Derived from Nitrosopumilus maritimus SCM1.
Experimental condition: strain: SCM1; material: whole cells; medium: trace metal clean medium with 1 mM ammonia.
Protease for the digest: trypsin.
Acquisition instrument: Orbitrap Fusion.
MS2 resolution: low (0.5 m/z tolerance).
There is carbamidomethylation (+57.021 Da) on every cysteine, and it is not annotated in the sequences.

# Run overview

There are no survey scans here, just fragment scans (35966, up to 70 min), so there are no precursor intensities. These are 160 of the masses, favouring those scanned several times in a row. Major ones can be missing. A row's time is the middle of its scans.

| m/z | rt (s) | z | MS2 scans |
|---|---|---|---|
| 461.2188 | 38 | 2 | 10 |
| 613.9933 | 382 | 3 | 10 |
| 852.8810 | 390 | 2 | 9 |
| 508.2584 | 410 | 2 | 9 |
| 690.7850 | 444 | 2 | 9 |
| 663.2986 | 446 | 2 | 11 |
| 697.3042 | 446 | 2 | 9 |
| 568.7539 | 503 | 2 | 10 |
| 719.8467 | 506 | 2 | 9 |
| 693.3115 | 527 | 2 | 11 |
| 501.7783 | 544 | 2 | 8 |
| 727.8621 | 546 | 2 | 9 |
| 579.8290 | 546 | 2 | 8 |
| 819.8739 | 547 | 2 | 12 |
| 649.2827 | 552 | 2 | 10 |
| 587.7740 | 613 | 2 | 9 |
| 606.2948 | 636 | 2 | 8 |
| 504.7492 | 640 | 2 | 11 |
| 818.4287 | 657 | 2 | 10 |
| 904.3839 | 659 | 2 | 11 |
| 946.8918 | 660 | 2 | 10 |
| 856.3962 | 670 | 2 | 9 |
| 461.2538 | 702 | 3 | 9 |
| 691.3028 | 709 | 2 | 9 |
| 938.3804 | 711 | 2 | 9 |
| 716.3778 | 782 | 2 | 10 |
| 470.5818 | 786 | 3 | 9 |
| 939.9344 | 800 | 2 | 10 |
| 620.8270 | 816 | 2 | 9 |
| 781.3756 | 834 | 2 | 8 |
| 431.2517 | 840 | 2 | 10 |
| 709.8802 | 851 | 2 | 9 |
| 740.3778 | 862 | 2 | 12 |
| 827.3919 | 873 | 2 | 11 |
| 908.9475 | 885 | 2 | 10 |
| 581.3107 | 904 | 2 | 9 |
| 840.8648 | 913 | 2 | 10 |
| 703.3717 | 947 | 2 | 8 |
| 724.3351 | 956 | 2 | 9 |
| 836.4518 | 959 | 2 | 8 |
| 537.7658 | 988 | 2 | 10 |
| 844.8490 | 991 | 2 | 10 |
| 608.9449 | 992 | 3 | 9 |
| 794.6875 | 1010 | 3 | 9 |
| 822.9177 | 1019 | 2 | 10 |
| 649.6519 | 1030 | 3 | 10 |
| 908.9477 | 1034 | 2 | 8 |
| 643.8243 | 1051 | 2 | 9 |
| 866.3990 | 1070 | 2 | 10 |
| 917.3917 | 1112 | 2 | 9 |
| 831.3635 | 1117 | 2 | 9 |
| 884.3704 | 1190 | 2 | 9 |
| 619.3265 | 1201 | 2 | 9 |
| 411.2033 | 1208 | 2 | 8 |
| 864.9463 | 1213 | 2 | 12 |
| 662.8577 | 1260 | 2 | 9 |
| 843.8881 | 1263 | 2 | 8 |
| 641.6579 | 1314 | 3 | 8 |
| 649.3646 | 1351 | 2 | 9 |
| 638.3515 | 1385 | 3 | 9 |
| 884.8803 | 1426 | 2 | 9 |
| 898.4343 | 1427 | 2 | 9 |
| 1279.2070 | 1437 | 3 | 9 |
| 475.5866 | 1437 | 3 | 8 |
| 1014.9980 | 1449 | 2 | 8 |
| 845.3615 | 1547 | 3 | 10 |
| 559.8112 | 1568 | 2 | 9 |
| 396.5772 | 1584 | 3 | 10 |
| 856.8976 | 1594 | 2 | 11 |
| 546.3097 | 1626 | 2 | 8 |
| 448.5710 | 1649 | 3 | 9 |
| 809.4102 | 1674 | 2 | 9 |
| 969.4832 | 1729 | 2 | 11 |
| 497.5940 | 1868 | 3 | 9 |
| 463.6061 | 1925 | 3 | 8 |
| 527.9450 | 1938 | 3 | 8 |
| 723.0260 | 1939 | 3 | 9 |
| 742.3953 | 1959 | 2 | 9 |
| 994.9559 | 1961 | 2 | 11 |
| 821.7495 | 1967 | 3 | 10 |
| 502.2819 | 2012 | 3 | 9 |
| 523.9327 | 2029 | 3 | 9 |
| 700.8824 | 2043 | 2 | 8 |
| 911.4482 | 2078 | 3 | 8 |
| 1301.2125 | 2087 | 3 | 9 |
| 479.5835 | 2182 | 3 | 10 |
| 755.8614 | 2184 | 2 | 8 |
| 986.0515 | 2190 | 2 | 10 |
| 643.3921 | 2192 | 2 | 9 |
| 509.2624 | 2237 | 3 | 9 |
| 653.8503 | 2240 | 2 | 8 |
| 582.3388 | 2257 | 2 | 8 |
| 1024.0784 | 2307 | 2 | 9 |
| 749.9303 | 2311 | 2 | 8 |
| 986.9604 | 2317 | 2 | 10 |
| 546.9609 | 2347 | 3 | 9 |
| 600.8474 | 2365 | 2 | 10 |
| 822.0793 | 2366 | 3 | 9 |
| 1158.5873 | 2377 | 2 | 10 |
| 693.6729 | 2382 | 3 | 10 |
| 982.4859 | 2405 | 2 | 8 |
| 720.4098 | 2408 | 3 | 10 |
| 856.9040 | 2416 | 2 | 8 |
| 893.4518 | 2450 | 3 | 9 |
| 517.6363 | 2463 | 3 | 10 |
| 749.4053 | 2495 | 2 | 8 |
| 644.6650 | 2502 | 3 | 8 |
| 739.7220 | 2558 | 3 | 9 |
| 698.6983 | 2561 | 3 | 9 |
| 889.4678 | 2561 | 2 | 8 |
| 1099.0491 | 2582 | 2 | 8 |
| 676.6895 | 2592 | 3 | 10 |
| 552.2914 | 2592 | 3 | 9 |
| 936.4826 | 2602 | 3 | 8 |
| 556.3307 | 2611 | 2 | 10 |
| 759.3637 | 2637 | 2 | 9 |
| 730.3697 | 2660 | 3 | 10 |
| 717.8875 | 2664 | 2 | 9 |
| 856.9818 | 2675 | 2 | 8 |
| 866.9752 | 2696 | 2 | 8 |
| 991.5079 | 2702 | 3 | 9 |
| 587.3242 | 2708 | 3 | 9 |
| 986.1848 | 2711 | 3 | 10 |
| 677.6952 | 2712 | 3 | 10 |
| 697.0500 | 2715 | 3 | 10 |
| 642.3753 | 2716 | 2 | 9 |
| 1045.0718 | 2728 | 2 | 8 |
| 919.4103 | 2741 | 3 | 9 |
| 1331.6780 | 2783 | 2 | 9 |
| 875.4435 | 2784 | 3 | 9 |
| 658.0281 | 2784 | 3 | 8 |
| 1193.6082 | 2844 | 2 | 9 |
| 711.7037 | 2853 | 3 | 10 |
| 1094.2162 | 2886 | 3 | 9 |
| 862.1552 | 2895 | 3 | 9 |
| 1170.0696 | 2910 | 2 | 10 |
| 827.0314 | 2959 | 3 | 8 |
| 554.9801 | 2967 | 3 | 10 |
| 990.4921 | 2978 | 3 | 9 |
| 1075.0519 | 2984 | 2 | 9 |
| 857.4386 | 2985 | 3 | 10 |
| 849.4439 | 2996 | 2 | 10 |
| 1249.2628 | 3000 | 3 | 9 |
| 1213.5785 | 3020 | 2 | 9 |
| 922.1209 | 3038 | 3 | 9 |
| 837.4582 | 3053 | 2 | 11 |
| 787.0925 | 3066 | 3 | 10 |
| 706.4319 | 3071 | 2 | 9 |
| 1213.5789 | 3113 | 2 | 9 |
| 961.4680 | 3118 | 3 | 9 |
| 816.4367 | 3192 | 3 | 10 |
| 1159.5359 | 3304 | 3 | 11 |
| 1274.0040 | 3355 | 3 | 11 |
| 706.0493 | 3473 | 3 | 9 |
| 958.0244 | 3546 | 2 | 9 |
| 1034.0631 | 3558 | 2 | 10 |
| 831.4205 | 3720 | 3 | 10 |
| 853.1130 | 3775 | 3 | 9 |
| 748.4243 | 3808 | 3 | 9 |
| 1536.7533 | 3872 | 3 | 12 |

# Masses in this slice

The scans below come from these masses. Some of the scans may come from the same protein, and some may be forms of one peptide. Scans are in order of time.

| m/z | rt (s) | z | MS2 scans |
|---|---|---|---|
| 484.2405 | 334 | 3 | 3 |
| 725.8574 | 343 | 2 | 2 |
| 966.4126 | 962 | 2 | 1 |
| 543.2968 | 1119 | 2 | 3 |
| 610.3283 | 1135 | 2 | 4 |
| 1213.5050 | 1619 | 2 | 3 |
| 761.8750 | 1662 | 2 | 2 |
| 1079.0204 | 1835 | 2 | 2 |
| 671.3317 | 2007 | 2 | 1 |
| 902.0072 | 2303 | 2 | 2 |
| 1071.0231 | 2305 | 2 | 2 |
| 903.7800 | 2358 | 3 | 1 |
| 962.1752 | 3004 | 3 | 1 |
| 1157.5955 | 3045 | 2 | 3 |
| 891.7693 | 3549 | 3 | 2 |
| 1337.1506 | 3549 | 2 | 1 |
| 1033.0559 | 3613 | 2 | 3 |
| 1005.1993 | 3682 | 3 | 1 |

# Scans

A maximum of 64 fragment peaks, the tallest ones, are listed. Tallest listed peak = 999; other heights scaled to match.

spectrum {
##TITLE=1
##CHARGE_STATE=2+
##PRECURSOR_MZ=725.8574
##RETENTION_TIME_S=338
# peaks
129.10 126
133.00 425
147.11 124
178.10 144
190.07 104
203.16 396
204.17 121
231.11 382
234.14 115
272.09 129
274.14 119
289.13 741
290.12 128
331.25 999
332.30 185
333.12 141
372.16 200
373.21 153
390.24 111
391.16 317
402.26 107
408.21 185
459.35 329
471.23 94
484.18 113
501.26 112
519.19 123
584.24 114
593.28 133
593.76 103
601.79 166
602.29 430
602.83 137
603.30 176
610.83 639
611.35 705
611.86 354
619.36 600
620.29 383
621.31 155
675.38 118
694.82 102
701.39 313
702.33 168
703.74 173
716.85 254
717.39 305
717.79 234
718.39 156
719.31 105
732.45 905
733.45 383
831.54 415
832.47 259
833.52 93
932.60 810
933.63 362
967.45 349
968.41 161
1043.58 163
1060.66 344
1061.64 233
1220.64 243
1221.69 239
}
Peptide: TECQTVICKPSK
Probability: 99%
From: Homoserine kinase (thrB, A9A532)
Assigned peaks: 147.11 y1, 234.14 y2, 331.25 y3, 459.35 y4, 619.36 y5, 732.45 y6, 831.54 y7, 932.60 y8, 1060.66 y9, 1220.64 y10, 610.83 y10^2, 675.38 y11^2, 231.11 b2, 391.16 b3, 519.19 b4, 832.47 b7, 129.10 y1-H2O, 1043.58 y9-NH3, 501.26 b4-H2O, 602.29 b5-H2O, 701.39 b6-H2O, 203.16 a2, 716.85 precursor-H2O^2, 733.45 y6 13C, 833.52 b7 13C, 933.63 y8 13C, 1061.64 y9 13C

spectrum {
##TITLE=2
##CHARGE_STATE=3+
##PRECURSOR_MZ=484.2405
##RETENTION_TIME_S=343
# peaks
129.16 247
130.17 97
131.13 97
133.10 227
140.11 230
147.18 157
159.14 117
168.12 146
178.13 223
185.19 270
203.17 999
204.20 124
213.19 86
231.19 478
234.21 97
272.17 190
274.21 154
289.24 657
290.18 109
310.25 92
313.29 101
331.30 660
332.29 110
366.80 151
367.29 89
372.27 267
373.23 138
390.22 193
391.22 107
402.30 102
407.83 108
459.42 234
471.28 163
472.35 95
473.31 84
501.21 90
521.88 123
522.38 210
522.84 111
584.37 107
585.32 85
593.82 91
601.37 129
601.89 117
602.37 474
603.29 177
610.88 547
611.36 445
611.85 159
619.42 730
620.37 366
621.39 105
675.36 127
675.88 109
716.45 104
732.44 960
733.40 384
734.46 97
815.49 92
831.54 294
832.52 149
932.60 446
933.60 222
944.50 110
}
The same neutral mass as scan 1, in a different charge state and at about the same time. The peaks in common include that scan's y3, y4, y5, y6, y7, y8, y10^2 and y11^2.
Peptide: TECQTVICKPSK
Probability: 99%
From: Homoserine kinase (thrB, A9A532)
Assigned peaks: 147.18 y1, 234.21 y2, 331.30 y3, 459.42 y4, 619.42 y5, 310.25 y5^2, 732.44 y6, 366.80 y6^2, 831.54 y7, 932.60 y8, 610.88 y10^2, 675.36 y11^2, 231.19 b2, 129.16 y1-H2O, 313.29 y3-H2O, 601.37 y5-H2O, 213.19 b2-H2O, 501.21 b4-H2O, 203.17 a2, 733.40 y6 13C, 933.60 y8 13C

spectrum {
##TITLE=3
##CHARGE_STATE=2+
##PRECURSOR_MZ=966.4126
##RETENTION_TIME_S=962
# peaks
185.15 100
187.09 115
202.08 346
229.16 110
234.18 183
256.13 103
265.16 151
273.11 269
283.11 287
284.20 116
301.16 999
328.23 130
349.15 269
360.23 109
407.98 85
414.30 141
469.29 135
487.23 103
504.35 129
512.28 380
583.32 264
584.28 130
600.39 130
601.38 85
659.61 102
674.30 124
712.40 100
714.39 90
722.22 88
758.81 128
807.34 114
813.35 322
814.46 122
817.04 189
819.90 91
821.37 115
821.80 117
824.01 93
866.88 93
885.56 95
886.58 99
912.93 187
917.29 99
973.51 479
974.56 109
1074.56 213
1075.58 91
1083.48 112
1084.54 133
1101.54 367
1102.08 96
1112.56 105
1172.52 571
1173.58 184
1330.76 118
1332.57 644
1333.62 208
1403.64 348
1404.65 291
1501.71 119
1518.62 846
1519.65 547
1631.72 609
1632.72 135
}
Peptide: NSVIDACAQCTEAYDSK
Probability: 99%
From: Iron-containing alcohol dehydrogenase (Nmar_0161, A9A1T6)
Assigned peaks: 234.18 y2, 349.15 y3, 512.28 y4, 712.40 y6, 813.35 y7, 973.51 y8, 487.23 y8^2, 1101.54 y9, 1172.52 y10, 1332.57 y11, 1403.64 y12, 1518.62 y13, 1631.72 y14, 202.08 b2, 301.16 b3, 414.30 b4, 600.39 b6, 1083.48 y9-H2O, 185.15 b2-NH3, 283.11 b3-H2O, 273.11 a3, 583.32 y5 or b6-NH3, 814.46 y7 13C, 974.56 y8 13C, 1173.58 y10 13C, 1333.62 y11 13C, 1404.65 y12 13C, 1519.65 y13 13C, 1632.72 y14 13C

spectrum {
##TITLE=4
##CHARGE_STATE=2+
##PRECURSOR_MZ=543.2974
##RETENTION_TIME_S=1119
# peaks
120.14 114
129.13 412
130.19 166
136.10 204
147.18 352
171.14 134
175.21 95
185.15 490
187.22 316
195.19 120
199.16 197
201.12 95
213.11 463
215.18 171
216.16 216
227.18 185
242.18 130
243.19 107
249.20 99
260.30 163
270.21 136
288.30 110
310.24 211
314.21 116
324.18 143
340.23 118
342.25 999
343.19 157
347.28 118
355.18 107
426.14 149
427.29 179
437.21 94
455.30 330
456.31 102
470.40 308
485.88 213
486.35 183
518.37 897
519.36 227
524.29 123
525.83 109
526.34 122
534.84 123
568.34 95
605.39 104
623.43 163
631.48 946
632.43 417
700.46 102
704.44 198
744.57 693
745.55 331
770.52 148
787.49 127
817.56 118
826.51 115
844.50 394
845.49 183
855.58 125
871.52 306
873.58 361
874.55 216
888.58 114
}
Peptide: DPELIGNSIK
Probability: 99%
From: Homoserine kinase (thrB, A9A532)
Assigned peaks: 147.18 y1, 260.30 y2, 347.28 y3, 518.37 y5, 631.48 y6, 744.57 y7, 873.58 y8, 485.88 y9^2, 213.11 b2, 342.25 b3, 455.30 b4, 568.34 b5, 826.51 b8, 129.13 y1-H2O, 855.58 y8-H2O, 195.19 b2-H2O, 324.18 b3-H2O, 185.15 a2, 314.21 a3, 427.29 a4, 437.21 b4-H2O or y8^2, 456.31 b4 13C, 519.36 y5 13C, 632.43 y6 13C, 745.55 y7 13C, 874.55 y8 13C

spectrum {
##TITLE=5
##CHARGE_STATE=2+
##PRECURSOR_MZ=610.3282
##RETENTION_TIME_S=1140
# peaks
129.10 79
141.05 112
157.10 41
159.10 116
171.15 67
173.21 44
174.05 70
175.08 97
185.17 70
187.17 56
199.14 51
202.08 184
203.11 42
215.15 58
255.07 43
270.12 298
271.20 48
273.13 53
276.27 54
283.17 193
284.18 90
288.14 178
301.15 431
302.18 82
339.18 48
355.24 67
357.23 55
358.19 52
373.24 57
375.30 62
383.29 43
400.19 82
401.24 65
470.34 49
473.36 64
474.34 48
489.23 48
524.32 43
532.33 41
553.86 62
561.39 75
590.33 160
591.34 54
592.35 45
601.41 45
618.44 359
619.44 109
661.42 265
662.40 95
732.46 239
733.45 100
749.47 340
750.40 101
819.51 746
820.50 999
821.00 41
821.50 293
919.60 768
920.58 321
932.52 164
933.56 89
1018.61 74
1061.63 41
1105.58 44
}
Peptide: NSVVAMGSVVTR
Probability: 99%
From: Acetyltransferase (Nmar_0245, A9A313)
Assigned peaks: 175.08 y1, 276.27 y2, 375.30 y3, 474.34 y4, 561.39 y5, 618.44 y6, 749.47 y7, 820.50 y8, 919.60 y9, 1018.61 y10, 1105.58 y11, 202.08 b2, 301.15 b3, 400.19 b4, 157.10 y1-H2O, 357.23 y3-H2O, 732.46 y7-NH3, 185.17 b2-NH3, 283.17 b3-H2O, 383.29 b4-NH3, 273.13 a3, 619.44 y6 13C, 733.45 y7-NH3 13C, 750.40 y7 13C, 920.58 y9 13C

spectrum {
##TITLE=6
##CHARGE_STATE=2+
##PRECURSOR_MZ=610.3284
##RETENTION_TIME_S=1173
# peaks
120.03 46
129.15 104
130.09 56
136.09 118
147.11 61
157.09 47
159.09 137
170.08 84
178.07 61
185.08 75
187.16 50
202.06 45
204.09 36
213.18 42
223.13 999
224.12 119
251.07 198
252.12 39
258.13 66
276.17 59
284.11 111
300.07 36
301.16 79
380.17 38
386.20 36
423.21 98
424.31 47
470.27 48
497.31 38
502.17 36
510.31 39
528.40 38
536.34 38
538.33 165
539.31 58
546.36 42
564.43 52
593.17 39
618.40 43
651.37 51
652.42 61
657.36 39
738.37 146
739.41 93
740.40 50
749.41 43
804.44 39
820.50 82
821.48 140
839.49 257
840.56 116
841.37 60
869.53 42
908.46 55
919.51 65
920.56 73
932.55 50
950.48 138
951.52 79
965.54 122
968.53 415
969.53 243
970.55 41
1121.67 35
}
Same precursor as scan 5. Shared peaks include scan 5's b2, b3, y2, y6, y7, y8 and y9.
Peptide: NSVVAMGSVVTR
Probability: 90%
From: Acetyltransferase (Nmar_0245, A9A313)
Assigned peaks: 276.17 y2, 618.40 y6, 749.41 y7, 820.50 y8, 919.51 y9, 202.06 b2, 301.16 b3, 157.09 y1-H2O, 258.13 y2-H2O, 185.08 b2-NH3, 284.11 b3-NH3

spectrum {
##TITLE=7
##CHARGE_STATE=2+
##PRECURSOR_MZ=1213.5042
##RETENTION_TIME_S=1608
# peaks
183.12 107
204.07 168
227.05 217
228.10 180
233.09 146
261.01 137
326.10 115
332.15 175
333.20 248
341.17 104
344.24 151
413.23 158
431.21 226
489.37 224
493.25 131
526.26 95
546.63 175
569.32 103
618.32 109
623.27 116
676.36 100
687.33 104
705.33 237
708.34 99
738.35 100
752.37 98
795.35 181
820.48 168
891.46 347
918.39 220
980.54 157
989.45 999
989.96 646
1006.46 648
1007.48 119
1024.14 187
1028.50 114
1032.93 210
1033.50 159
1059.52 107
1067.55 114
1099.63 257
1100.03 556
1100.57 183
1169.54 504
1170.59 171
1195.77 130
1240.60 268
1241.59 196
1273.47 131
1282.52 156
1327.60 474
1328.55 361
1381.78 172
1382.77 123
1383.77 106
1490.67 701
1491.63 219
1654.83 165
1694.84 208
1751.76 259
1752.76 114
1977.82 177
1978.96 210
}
Peptide: EMTSPEGGFYSAYDADSEGVEGK
Probability: 99%
From: Spermatogenesis-associated protein 20-like TRX domain-containing protein (Nmar_1191, A9A5T2)
Assigned peaks: 204.07 y2, 333.20 y3, 489.37 y5, 618.32 y6, 705.33 y7, 820.48 y8, 891.46 y9, 1006.46 y10, 1169.54 y11, 1240.60 y12, 1327.60 y13, 1490.67 y14, 1694.84 y16, 1751.76 y17, 1977.82 y19, 1032.93 y20^2, 261.01 b2, 1099.63 b10, 687.33 y7-H2O, 980.54 y19-H2O^2, 1024.14 y20-H2O^2, 344.24 b3-H2O, 431.21 b4-H2O, 918.39 b9-H2O, 233.09 a2, 989.45 y19^2 or y10-NH3, 1007.48 y10 13C, 1170.59 y11 13C, 1241.59 y12 13C, 1328.55 y13 13C, 1491.63 y14 13C, 1752.76 y17 13C, 1978.96 y19 13C

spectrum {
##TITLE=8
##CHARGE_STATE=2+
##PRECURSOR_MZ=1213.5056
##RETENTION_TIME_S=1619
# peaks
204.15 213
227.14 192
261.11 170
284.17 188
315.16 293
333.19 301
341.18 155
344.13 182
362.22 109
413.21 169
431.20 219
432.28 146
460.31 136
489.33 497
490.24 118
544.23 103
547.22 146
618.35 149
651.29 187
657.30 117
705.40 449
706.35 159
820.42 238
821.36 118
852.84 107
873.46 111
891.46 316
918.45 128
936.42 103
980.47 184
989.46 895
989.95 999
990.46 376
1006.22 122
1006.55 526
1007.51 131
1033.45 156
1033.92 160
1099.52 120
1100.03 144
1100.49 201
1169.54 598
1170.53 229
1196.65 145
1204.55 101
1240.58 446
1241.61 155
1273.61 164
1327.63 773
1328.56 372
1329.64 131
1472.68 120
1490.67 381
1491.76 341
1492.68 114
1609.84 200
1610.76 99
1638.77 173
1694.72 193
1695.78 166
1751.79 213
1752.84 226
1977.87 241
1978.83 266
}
Same precursor as scan 7 and at about the same time. Shared peaks include that scan's y10, y11, y12, y13, y14, y16, y17 and y19.
Peptide: EMTSPEGGFYSAYDADSEGVEGK
Probability: 99%
From: Spermatogenesis-associated protein 20-like TRX domain-containing protein (Nmar_1191, A9A5T2)
Assigned peaks: 204.15 y2, 333.19 y3, 432.28 y4, 489.33 y5, 618.35 y6, 705.40 y7, 820.42 y8, 891.46 y9, 1006.55 y10, 1169.54 y11, 1240.58 y12, 1327.63 y13, 1490.67 y14, 1694.72 y16, 1751.79 y17, 1977.87 y19, 261.11 b2, 362.22 b3, 936.42 b9, 1099.52 b10, 315.16 y3-H2O, 873.46 y9-H2O, 1472.68 y14-H2O, 980.47 y19-H2O^2, 344.13 b3-H2O, 431.20 b4-H2O, 657.30 b6-H2O, 918.45 b9-H2O, 989.46 y19^2 or y10-NH3, 1204.55 precursor-H2O^2, 490.24 y5 13C, 706.35 y7 13C, 821.36 y8 13C, 1007.51 y10 13C, 1170.53 y11 13C, 1241.61 y12 13C, 1328.56 y13 13C, 1491.76 y14 13C, 1695.78 y16 13C, 1752.84 y17 13C, 1978.83 y19 13C

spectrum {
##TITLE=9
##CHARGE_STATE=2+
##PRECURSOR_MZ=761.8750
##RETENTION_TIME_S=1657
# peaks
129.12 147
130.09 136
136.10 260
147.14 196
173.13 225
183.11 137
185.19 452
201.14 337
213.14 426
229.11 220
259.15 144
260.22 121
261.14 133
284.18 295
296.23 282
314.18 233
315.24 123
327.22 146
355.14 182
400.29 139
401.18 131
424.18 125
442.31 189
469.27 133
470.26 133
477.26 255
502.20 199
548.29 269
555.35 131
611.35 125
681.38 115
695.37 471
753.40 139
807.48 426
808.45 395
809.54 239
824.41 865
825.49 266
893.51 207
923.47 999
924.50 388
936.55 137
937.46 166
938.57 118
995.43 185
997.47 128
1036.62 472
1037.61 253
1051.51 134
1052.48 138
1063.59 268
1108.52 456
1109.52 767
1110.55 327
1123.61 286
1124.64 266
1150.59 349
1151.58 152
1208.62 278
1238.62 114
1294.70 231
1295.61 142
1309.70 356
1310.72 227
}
Peptide: LDGNSLVEFAGSGEK
Probability: 99%
From: Homoserine kinase (thrB, A9A532)
Assigned peaks: 147.14 y1, 477.26 y5, 548.29 y6, 695.37 y7, 824.41 y8, 923.47 y9, 1036.62 y10, 1123.61 y11, 1294.70 y13, 229.11 b2, 400.29 b4, 129.12 y1-H2O, 259.15 y2-NH3, 469.27 b5-H2O, 470.26 b5-NH3, 681.38 b7-H2O, 201.14 a2, 825.49 y8 13C, 924.50 y9 13C, 1037.61 y10 13C, 1295.61 y13 13C

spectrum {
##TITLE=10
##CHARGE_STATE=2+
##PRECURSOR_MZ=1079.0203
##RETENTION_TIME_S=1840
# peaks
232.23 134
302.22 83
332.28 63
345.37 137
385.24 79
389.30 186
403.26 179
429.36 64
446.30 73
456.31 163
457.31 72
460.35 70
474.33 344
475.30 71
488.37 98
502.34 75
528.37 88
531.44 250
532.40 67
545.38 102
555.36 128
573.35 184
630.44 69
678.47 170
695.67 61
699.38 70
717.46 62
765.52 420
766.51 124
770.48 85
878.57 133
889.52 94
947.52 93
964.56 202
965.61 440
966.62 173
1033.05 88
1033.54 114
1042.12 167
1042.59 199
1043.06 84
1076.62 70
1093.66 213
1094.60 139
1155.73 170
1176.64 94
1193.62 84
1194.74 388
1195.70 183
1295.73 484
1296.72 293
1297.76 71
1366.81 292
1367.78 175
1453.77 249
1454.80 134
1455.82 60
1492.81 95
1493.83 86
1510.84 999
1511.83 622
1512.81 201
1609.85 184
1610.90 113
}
Peptide: GVPAGFGM[Oxidation]GSSAASAAATAVAFDK
Probability: 60%
From: Homoserine kinase (thrB, A9A532), if the peptide is right
Assigned peaks: 1033.54 y11-H2O, 1176.64 y13-NH3, 964.56 y10 or b11, 1193.62 b14 or y13

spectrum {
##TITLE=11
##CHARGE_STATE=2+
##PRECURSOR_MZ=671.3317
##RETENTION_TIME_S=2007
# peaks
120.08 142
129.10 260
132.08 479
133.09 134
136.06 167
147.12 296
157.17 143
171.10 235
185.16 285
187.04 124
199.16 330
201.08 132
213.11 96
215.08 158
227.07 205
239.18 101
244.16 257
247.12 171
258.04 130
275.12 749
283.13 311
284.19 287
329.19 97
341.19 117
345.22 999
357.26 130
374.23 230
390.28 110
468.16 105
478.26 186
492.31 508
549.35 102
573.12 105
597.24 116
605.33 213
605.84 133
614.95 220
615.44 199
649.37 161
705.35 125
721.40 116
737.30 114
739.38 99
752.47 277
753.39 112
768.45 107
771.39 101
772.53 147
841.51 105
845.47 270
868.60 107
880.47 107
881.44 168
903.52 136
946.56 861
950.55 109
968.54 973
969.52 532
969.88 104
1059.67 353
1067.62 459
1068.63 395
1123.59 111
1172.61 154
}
Peptide: NCVSEFIFPTK
Probability: 98%
From: Iron-containing alcohol dehydrogenase (Nmar_0161, A9A1T6)
Assigned peaks: 147.12 y1, 345.22 y3, 492.31 y4, 605.33 y5, 752.47 y6, 881.44 y7, 968.54 y8, 1067.62 y9, 275.12 b2, 374.23 b3, 737.30 b6, 129.10 y1-H2O, 950.55 y8-H2O, 258.04 b2-NH3, 247.12 a2, 120.08 immonium F, 753.39 y6 13C, 969.52 y8 13C, 1068.63 y9 13C

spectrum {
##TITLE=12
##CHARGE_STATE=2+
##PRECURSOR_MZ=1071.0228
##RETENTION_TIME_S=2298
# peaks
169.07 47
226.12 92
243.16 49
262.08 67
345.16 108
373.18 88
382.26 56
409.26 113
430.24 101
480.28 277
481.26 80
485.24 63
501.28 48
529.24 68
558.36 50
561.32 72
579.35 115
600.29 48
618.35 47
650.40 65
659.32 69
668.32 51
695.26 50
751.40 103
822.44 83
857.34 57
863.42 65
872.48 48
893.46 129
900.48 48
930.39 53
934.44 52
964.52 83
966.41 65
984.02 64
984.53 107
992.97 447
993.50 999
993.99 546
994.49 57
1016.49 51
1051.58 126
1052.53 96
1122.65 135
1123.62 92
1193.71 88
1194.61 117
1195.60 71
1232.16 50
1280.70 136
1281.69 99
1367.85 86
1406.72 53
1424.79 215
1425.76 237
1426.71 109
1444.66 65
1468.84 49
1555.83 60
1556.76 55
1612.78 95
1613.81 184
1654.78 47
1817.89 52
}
Peptide: GVPAGFGMGSSAASAAATAVAFDK
Probability: 99%
From: Homoserine kinase (thrB, A9A532)
Assigned peaks: 262.08 y2, 409.26 y3, 480.28 y4, 579.35 y5, 650.40 y6, 751.40 y7, 822.44 y8, 893.46 y9, 964.52 y10, 1051.58 y11, 1122.65 y12, 1193.71 y13, 1280.70 y14, 1367.85 y15, 1424.79 y16, 1555.83 y17, 1612.78 y18, 992.97 y22^2, 382.26 b5, 529.24 b6, 561.32 y5-H2O, 1406.72 y16-H2O, 984.02 y22-H2O^2, 930.39 b11-H2O, 226.12 a3, 501.28 a6, 558.36 a7, 481.26 y4 13C, 1052.53 y11 13C, 1123.62 y12 13C, 1281.69 y14 13C, 1425.76 y16 13C, 1556.76 y17 13C

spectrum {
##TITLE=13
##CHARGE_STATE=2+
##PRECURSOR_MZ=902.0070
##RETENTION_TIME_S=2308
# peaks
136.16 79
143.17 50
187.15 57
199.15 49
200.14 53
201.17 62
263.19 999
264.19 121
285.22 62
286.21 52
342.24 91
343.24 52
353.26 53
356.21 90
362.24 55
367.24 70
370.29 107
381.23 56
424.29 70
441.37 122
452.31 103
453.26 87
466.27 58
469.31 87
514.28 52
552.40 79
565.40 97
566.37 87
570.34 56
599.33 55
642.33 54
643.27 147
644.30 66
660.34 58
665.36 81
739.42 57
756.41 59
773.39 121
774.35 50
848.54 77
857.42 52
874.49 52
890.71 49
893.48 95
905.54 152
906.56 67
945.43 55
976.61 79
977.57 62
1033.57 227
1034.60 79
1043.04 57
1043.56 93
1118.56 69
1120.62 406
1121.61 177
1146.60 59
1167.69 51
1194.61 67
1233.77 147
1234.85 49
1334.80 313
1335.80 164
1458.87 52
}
Peptide: AGALGVTISGAGPSVIAFSK
Probability: 99%
From: Homoserine kinase (thrB, A9A532)
Assigned peaks: 381.23 y3, 452.31 y4, 565.40 y5, 848.54 y8, 905.54 y9, 976.61 y10, 1033.57 y11, 1120.62 y12, 1233.77 y13, 1334.80 y14, 200.14 b3, 370.29 b5, 469.31 b6, 570.34 b7, 353.26 b5-NH3, 552.40 b7-H2O, 665.36 b8-H2O, 285.22 a4, 342.24 a5, 441.37 a6, 906.56 y9 13C, 977.57 y10 13C, 1234.85 y13 13C, 1335.80 y14 13C

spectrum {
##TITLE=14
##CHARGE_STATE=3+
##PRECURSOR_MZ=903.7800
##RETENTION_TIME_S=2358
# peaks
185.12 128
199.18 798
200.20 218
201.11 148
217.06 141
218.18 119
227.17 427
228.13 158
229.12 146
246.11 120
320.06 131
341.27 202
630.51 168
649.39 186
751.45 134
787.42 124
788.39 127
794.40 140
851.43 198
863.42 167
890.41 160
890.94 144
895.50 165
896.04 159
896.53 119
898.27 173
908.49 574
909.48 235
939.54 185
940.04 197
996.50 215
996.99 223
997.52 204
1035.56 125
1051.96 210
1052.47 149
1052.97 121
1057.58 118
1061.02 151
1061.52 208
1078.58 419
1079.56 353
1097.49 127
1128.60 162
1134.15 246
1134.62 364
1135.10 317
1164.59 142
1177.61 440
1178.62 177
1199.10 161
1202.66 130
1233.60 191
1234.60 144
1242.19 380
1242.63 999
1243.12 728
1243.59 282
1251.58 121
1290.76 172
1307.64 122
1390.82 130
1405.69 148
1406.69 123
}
Peptide: IISEFQNSDFTHIVGIGGGSSMDVAK
Probability: 99%
From: Iron-containing alcohol dehydrogenase (Nmar_0161, A9A1T6)
Assigned peaks: 218.18 y2, 794.40 y8, 851.43 y9, 908.49 y10, 1078.58 y12, 1177.61 y13, 1290.76 y14, 896.04 y18^2, 939.54 y19^2, 996.50 y20^2, 1134.15 y22^2, 1242.19 y24^2, 227.17 b2, 890.41 y10-H2O, 1061.52 y12-NH3, 1164.59 b10-NH3, 199.18 a2, 909.48 y10 13C, 1079.56 y12 13C, 1178.62 y13 13C

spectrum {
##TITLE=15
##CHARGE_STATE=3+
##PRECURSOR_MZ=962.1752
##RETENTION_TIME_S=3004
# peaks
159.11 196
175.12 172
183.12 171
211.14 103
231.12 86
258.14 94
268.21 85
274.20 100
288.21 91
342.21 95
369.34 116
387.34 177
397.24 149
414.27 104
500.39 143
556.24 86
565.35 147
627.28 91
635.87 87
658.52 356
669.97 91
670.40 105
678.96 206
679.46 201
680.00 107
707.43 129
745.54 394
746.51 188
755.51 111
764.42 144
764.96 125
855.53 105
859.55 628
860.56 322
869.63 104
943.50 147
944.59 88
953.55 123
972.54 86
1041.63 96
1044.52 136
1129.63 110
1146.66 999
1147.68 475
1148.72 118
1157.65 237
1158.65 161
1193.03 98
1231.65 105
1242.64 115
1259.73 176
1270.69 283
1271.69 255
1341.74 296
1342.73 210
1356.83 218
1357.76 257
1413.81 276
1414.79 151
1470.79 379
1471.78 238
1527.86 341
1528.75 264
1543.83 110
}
Peptide: VAQDGTFSHTILAEGPLWTNSGTILVR at M+1
Probability: 90%
From: PEFG-CTERM sorting domain-containing protein (Nmar_0342, A9A454)
Assigned peaks: 175.12 y1, 274.20 y2, 387.34 y3, 500.39 y4, 658.52 y6, 745.54 y7, 859.55 y8, 1146.66 y10, 1259.73 y11, 1356.83 y12, 678.96 y12^2, 1413.81 y13, 707.43 y13^2, 414.27 b4, 943.50 b9, 1044.52 b10, 1157.65 b11, 1270.69 b12, 635.87 b12^2, 1341.74 b13, 1470.79 b14, 1527.86 b15, 764.42 b15^2, 869.63 b17^2, 1193.03 b23^2, 369.34 y3-H2O, 397.24 b4-NH3, 755.51 b15-H2O^2, 953.55 b18-H2O^2, 1129.63 y10-NH3 or a11, 159.11 immonium W, 746.51 y7 13C, 860.56 y8 13C, 944.59 b9 13C, 1147.68 y10 13C, 1158.65 b11 13C, 1271.69 b12 13C, 1342.73 b13 13C, 1414.79 y13 13C, 1471.78 b14 13C, 1528.75 b15 13C

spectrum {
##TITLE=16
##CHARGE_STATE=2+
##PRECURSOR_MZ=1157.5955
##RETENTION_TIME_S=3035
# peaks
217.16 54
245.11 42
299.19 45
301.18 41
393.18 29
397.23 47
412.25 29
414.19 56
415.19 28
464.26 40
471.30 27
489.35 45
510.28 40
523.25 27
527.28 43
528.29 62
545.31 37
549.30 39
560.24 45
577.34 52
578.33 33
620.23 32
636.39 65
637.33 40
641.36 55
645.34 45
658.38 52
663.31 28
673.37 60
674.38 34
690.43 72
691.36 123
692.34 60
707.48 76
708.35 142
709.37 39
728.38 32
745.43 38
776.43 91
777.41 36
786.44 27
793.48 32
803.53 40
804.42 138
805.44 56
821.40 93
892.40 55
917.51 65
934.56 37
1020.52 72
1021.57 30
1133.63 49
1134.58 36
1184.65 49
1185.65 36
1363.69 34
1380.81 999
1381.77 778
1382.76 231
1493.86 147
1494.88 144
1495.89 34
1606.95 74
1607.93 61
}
Peptide: MLYDNALIPVNYAEAFQITK
Probability: 99%
From: Spermatogenesis-associated protein 20-like TRX domain-containing protein (Nmar_1191, A9A5T2)
Assigned peaks: 489.35 y4, 636.39 y5, 707.48 y6, 1184.65 y10, 1380.81 y12, 1493.86 y13, 1606.95 y14, 245.11 b2, 523.25 b4, 637.33 b5, 708.35 b6, 821.40 b7, 934.56 b8, 471.30 y4-H2O, 1363.69 y12-NH3, 620.23 b5-NH3, 691.36 b6-NH3, 803.53 b7-H2O, 804.42 b7-NH3, 917.51 b8-NH3, 217.16 a2, 793.48 a7, 692.34 b6-NH3 13C, 709.37 b6 13C, 805.44 b7-NH3 13C, 1185.65 y10 13C, 1381.77 y12 13C, 1494.88 y13 13C

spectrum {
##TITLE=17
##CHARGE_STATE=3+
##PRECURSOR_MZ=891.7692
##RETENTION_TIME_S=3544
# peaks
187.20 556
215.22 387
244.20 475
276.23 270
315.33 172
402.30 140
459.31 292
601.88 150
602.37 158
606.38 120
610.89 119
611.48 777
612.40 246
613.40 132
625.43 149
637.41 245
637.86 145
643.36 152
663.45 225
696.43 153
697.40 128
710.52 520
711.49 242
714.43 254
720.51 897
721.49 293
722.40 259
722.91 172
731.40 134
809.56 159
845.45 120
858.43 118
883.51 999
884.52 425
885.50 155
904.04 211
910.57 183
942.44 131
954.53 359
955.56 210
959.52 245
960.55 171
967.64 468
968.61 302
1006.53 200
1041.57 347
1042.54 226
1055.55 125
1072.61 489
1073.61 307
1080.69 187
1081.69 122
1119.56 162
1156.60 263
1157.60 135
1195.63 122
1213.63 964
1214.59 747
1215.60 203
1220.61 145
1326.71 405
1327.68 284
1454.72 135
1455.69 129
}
Peptide: TILDEAAMNLFQLGDSAYGGFGSAPK
Probability: 99%
From: Spermatogenesis-associated protein 20-like TRX domain-containing protein (Nmar_1191, A9A5T2)
Assigned peaks: 244.20 y2, 315.33 y3, 402.30 y4, 459.31 y5, 606.38 y6, 663.45 y7, 720.51 y8, 883.51 y9, 954.53 y10, 1041.57 y11, 1156.60 y12, 1213.63 y13, 1326.71 y14, 1454.72 y15, 215.22 b2, 643.36 b6, 714.43 b7, 845.45 b8, 959.52 b9, 1072.61 b10, 1195.63 y13-H2O, 625.43 b6-H2O, 696.43 b7-H2O, 942.44 b9-NH3, 1055.55 b10-NH3, 187.20 a2, 721.49 y8 13C, 884.52 y9 13C, 955.56 y10 13C, 960.55 b9 13C, 1042.54 y11 13C, 1073.61 b10 13C, 1157.60 y12 13C, 1214.59 y13 13C, 1327.68 y14 13C, 1455.69 y15 13C

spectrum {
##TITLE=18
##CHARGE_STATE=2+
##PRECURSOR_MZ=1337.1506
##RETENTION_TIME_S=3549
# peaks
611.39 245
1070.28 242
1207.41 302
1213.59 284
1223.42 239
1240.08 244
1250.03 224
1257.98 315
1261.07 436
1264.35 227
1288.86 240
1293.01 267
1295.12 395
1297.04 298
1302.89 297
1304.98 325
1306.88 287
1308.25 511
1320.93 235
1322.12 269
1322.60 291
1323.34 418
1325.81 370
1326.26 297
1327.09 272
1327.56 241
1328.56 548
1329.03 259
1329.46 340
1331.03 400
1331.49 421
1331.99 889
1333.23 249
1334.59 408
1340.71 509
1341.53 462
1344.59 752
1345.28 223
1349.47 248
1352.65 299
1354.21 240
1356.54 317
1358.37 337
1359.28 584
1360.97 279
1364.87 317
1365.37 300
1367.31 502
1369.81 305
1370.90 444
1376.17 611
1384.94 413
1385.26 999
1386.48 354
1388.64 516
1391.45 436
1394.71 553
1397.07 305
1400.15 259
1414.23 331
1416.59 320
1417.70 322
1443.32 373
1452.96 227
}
Peptide: TILDEAAMNLFQLGDSAYGGFGSAPK
Probability: 60%
From: Spermatogenesis-associated protein 20-like TRX domain-containing protein (Nmar_1191, A9A5T2), if the peptide is right
Assigned peaks: 1213.59 y13, 1328.56 precursor-H2O^2

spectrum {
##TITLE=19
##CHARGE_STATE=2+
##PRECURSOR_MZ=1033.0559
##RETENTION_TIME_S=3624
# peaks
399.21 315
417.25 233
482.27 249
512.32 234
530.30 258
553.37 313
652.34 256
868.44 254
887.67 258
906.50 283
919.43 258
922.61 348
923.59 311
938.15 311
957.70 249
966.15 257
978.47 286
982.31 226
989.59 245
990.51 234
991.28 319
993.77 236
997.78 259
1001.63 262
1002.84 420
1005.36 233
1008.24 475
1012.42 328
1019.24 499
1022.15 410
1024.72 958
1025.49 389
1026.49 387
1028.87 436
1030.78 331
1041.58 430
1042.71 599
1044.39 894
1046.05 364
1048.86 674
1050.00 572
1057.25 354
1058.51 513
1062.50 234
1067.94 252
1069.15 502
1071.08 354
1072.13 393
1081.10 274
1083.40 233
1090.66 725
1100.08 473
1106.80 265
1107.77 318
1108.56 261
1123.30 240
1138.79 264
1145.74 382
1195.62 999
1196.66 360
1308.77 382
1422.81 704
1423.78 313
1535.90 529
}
Peptide: LTDSILNLSNASAIVAGFMK
Probability: 99%
From: Homoserine kinase (thrB, A9A532)
Assigned peaks: 482.27 y4, 553.37 y5, 652.34 y6, 1195.62 y12, 1308.77 y13, 1422.81 y14, 1535.90 y15, 868.44 y17^2, 417.25 b4, 530.30 b5, 957.70 b9, 906.50 y9-NH3, 399.21 b4-H2O, 512.32 b5-H2O, 1196.66 y12 13C, 1423.78 y14 13C

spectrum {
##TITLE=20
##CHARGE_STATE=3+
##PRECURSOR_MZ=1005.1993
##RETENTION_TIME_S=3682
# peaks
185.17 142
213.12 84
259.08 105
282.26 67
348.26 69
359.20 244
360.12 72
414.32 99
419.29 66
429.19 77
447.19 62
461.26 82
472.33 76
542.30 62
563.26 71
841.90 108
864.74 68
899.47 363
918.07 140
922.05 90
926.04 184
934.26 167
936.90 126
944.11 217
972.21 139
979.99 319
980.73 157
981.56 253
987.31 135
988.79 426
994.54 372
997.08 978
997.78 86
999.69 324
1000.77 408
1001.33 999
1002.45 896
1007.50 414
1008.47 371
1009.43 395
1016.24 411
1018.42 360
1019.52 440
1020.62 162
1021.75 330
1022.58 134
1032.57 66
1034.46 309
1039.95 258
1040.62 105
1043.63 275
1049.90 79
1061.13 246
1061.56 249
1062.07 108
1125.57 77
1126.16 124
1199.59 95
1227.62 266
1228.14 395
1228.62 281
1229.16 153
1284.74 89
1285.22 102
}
Peptide: LVSFLGFEPITLEQSLDHATETILPDK
Probability: 90%
From: Iron-containing alcohol dehydrogenase (Nmar_0161, A9A1T6)
Assigned peaks: 359.20 y3, 472.33 y4, 987.31 y9, 563.26 y10^2, 1061.13 y19^2, 1125.57 y20^2, 1199.59 y21^2, 1227.62 y22^2, 213.12 b2, 447.19 b4, 1049.90 b19^2, 282.26 b3-H2O, 429.19 b4-H2O, 542.30 b5-H2O, 1040.62 b19-H2O^2, 185.17 a2, 419.29 a4, 360.12 y3 13C

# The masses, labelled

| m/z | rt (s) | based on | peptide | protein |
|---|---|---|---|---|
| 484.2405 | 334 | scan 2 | TECQTVICKPSK | thrB |
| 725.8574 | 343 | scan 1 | TECQTVICKPSK | thrB |
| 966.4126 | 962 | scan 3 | NSVIDACAQCTEAYDSK | Iron-containing alcohol dehydrogenase (A9A1T6) |
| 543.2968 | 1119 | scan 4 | DPELIGNSIK | thrB |
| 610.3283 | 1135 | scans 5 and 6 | NSVVAMGSVVTR | Acetyltransferase (A9A313) |
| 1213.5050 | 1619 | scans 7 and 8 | EMTSPEGGFYSAYDADSEGVEGK | Spermatogenesis-associated protein 20-like TRX domain-containing protein (A9A5T2) |
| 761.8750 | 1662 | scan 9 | LDGNSLVEFAGSGEK | thrB |
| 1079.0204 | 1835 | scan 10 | GVPAGFGM[Oxidation]GSSAASAAATAVAFDK (uncertain) | thrB, if the peptide is right |
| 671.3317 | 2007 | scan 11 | NCVSEFIFPTK | Iron-containing alcohol dehydrogenase (A9A1T6) |
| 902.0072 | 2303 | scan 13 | AGALGVTISGAGPSVIAFSK | thrB |
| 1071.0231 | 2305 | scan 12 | GVPAGFGMGSSAASAAATAVAFDK | thrB |
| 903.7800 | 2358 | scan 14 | IISEFQNSDFTHIVGIGGGSSMDVAK | Iron-containing alcohol dehydrogenase (A9A1T6) |
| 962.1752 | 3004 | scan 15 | VAQDGTFSHTILAEGPLWTNSGTILVR at M+1 | PEFG-CTERM sorting domain-containing protein (A9A454) |
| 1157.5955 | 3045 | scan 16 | MLYDNALIPVNYAEAFQITK | Spermatogenesis-associated protein 20-like TRX domain-containing protein (A9A5T2) |
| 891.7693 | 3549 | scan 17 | TILDEAAMNLFQLGDSAYGGFGSAPK | Spermatogenesis-associated protein 20-like TRX domain-containing protein (A9A5T2) |
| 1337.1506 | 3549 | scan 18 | TILDEAAMNLFQLGDSAYGGFGSAPK (uncertain) | Spermatogenesis-associated protein 20-like TRX domain-containing protein (A9A5T2), if the peptide is right |
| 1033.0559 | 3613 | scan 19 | LTDSILNLSNASAIVAGFMK | thrB |
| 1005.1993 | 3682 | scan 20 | LVSFLGFEPITLEQSLDHATETILPDK | Iron-containing alcohol dehydrogenase (A9A1T6) |

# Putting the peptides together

- Scans 1, 2, 4, 9, 12, 13 and 19: 6 peptides of Homoserine kinase (thrB, A9A532). These scans cover residues 84-107, 113-127, 194-213, 215-224, 249-268 and 289-300 of its 307 residues. Scan 10 may belong here too.
- Scans 3, 11, 14 and 20: 4 peptides of Iron-containing alcohol dehydrogenase (Nmar_0161, A9A1T6). These scans cover residues 15-25, 66-91, 156-172 and 260-286 of its 311 residues.
- Scans 7, 8, 16 and 17: 3 peptides of Spermatogenesis-associated protein 20-like TRX domain-containing protein (Nmar_1191, A9A5T2). These scans cover residues 179-204, 267-286 and 304-326 of its 675 residues. Scan 18 may belong here too.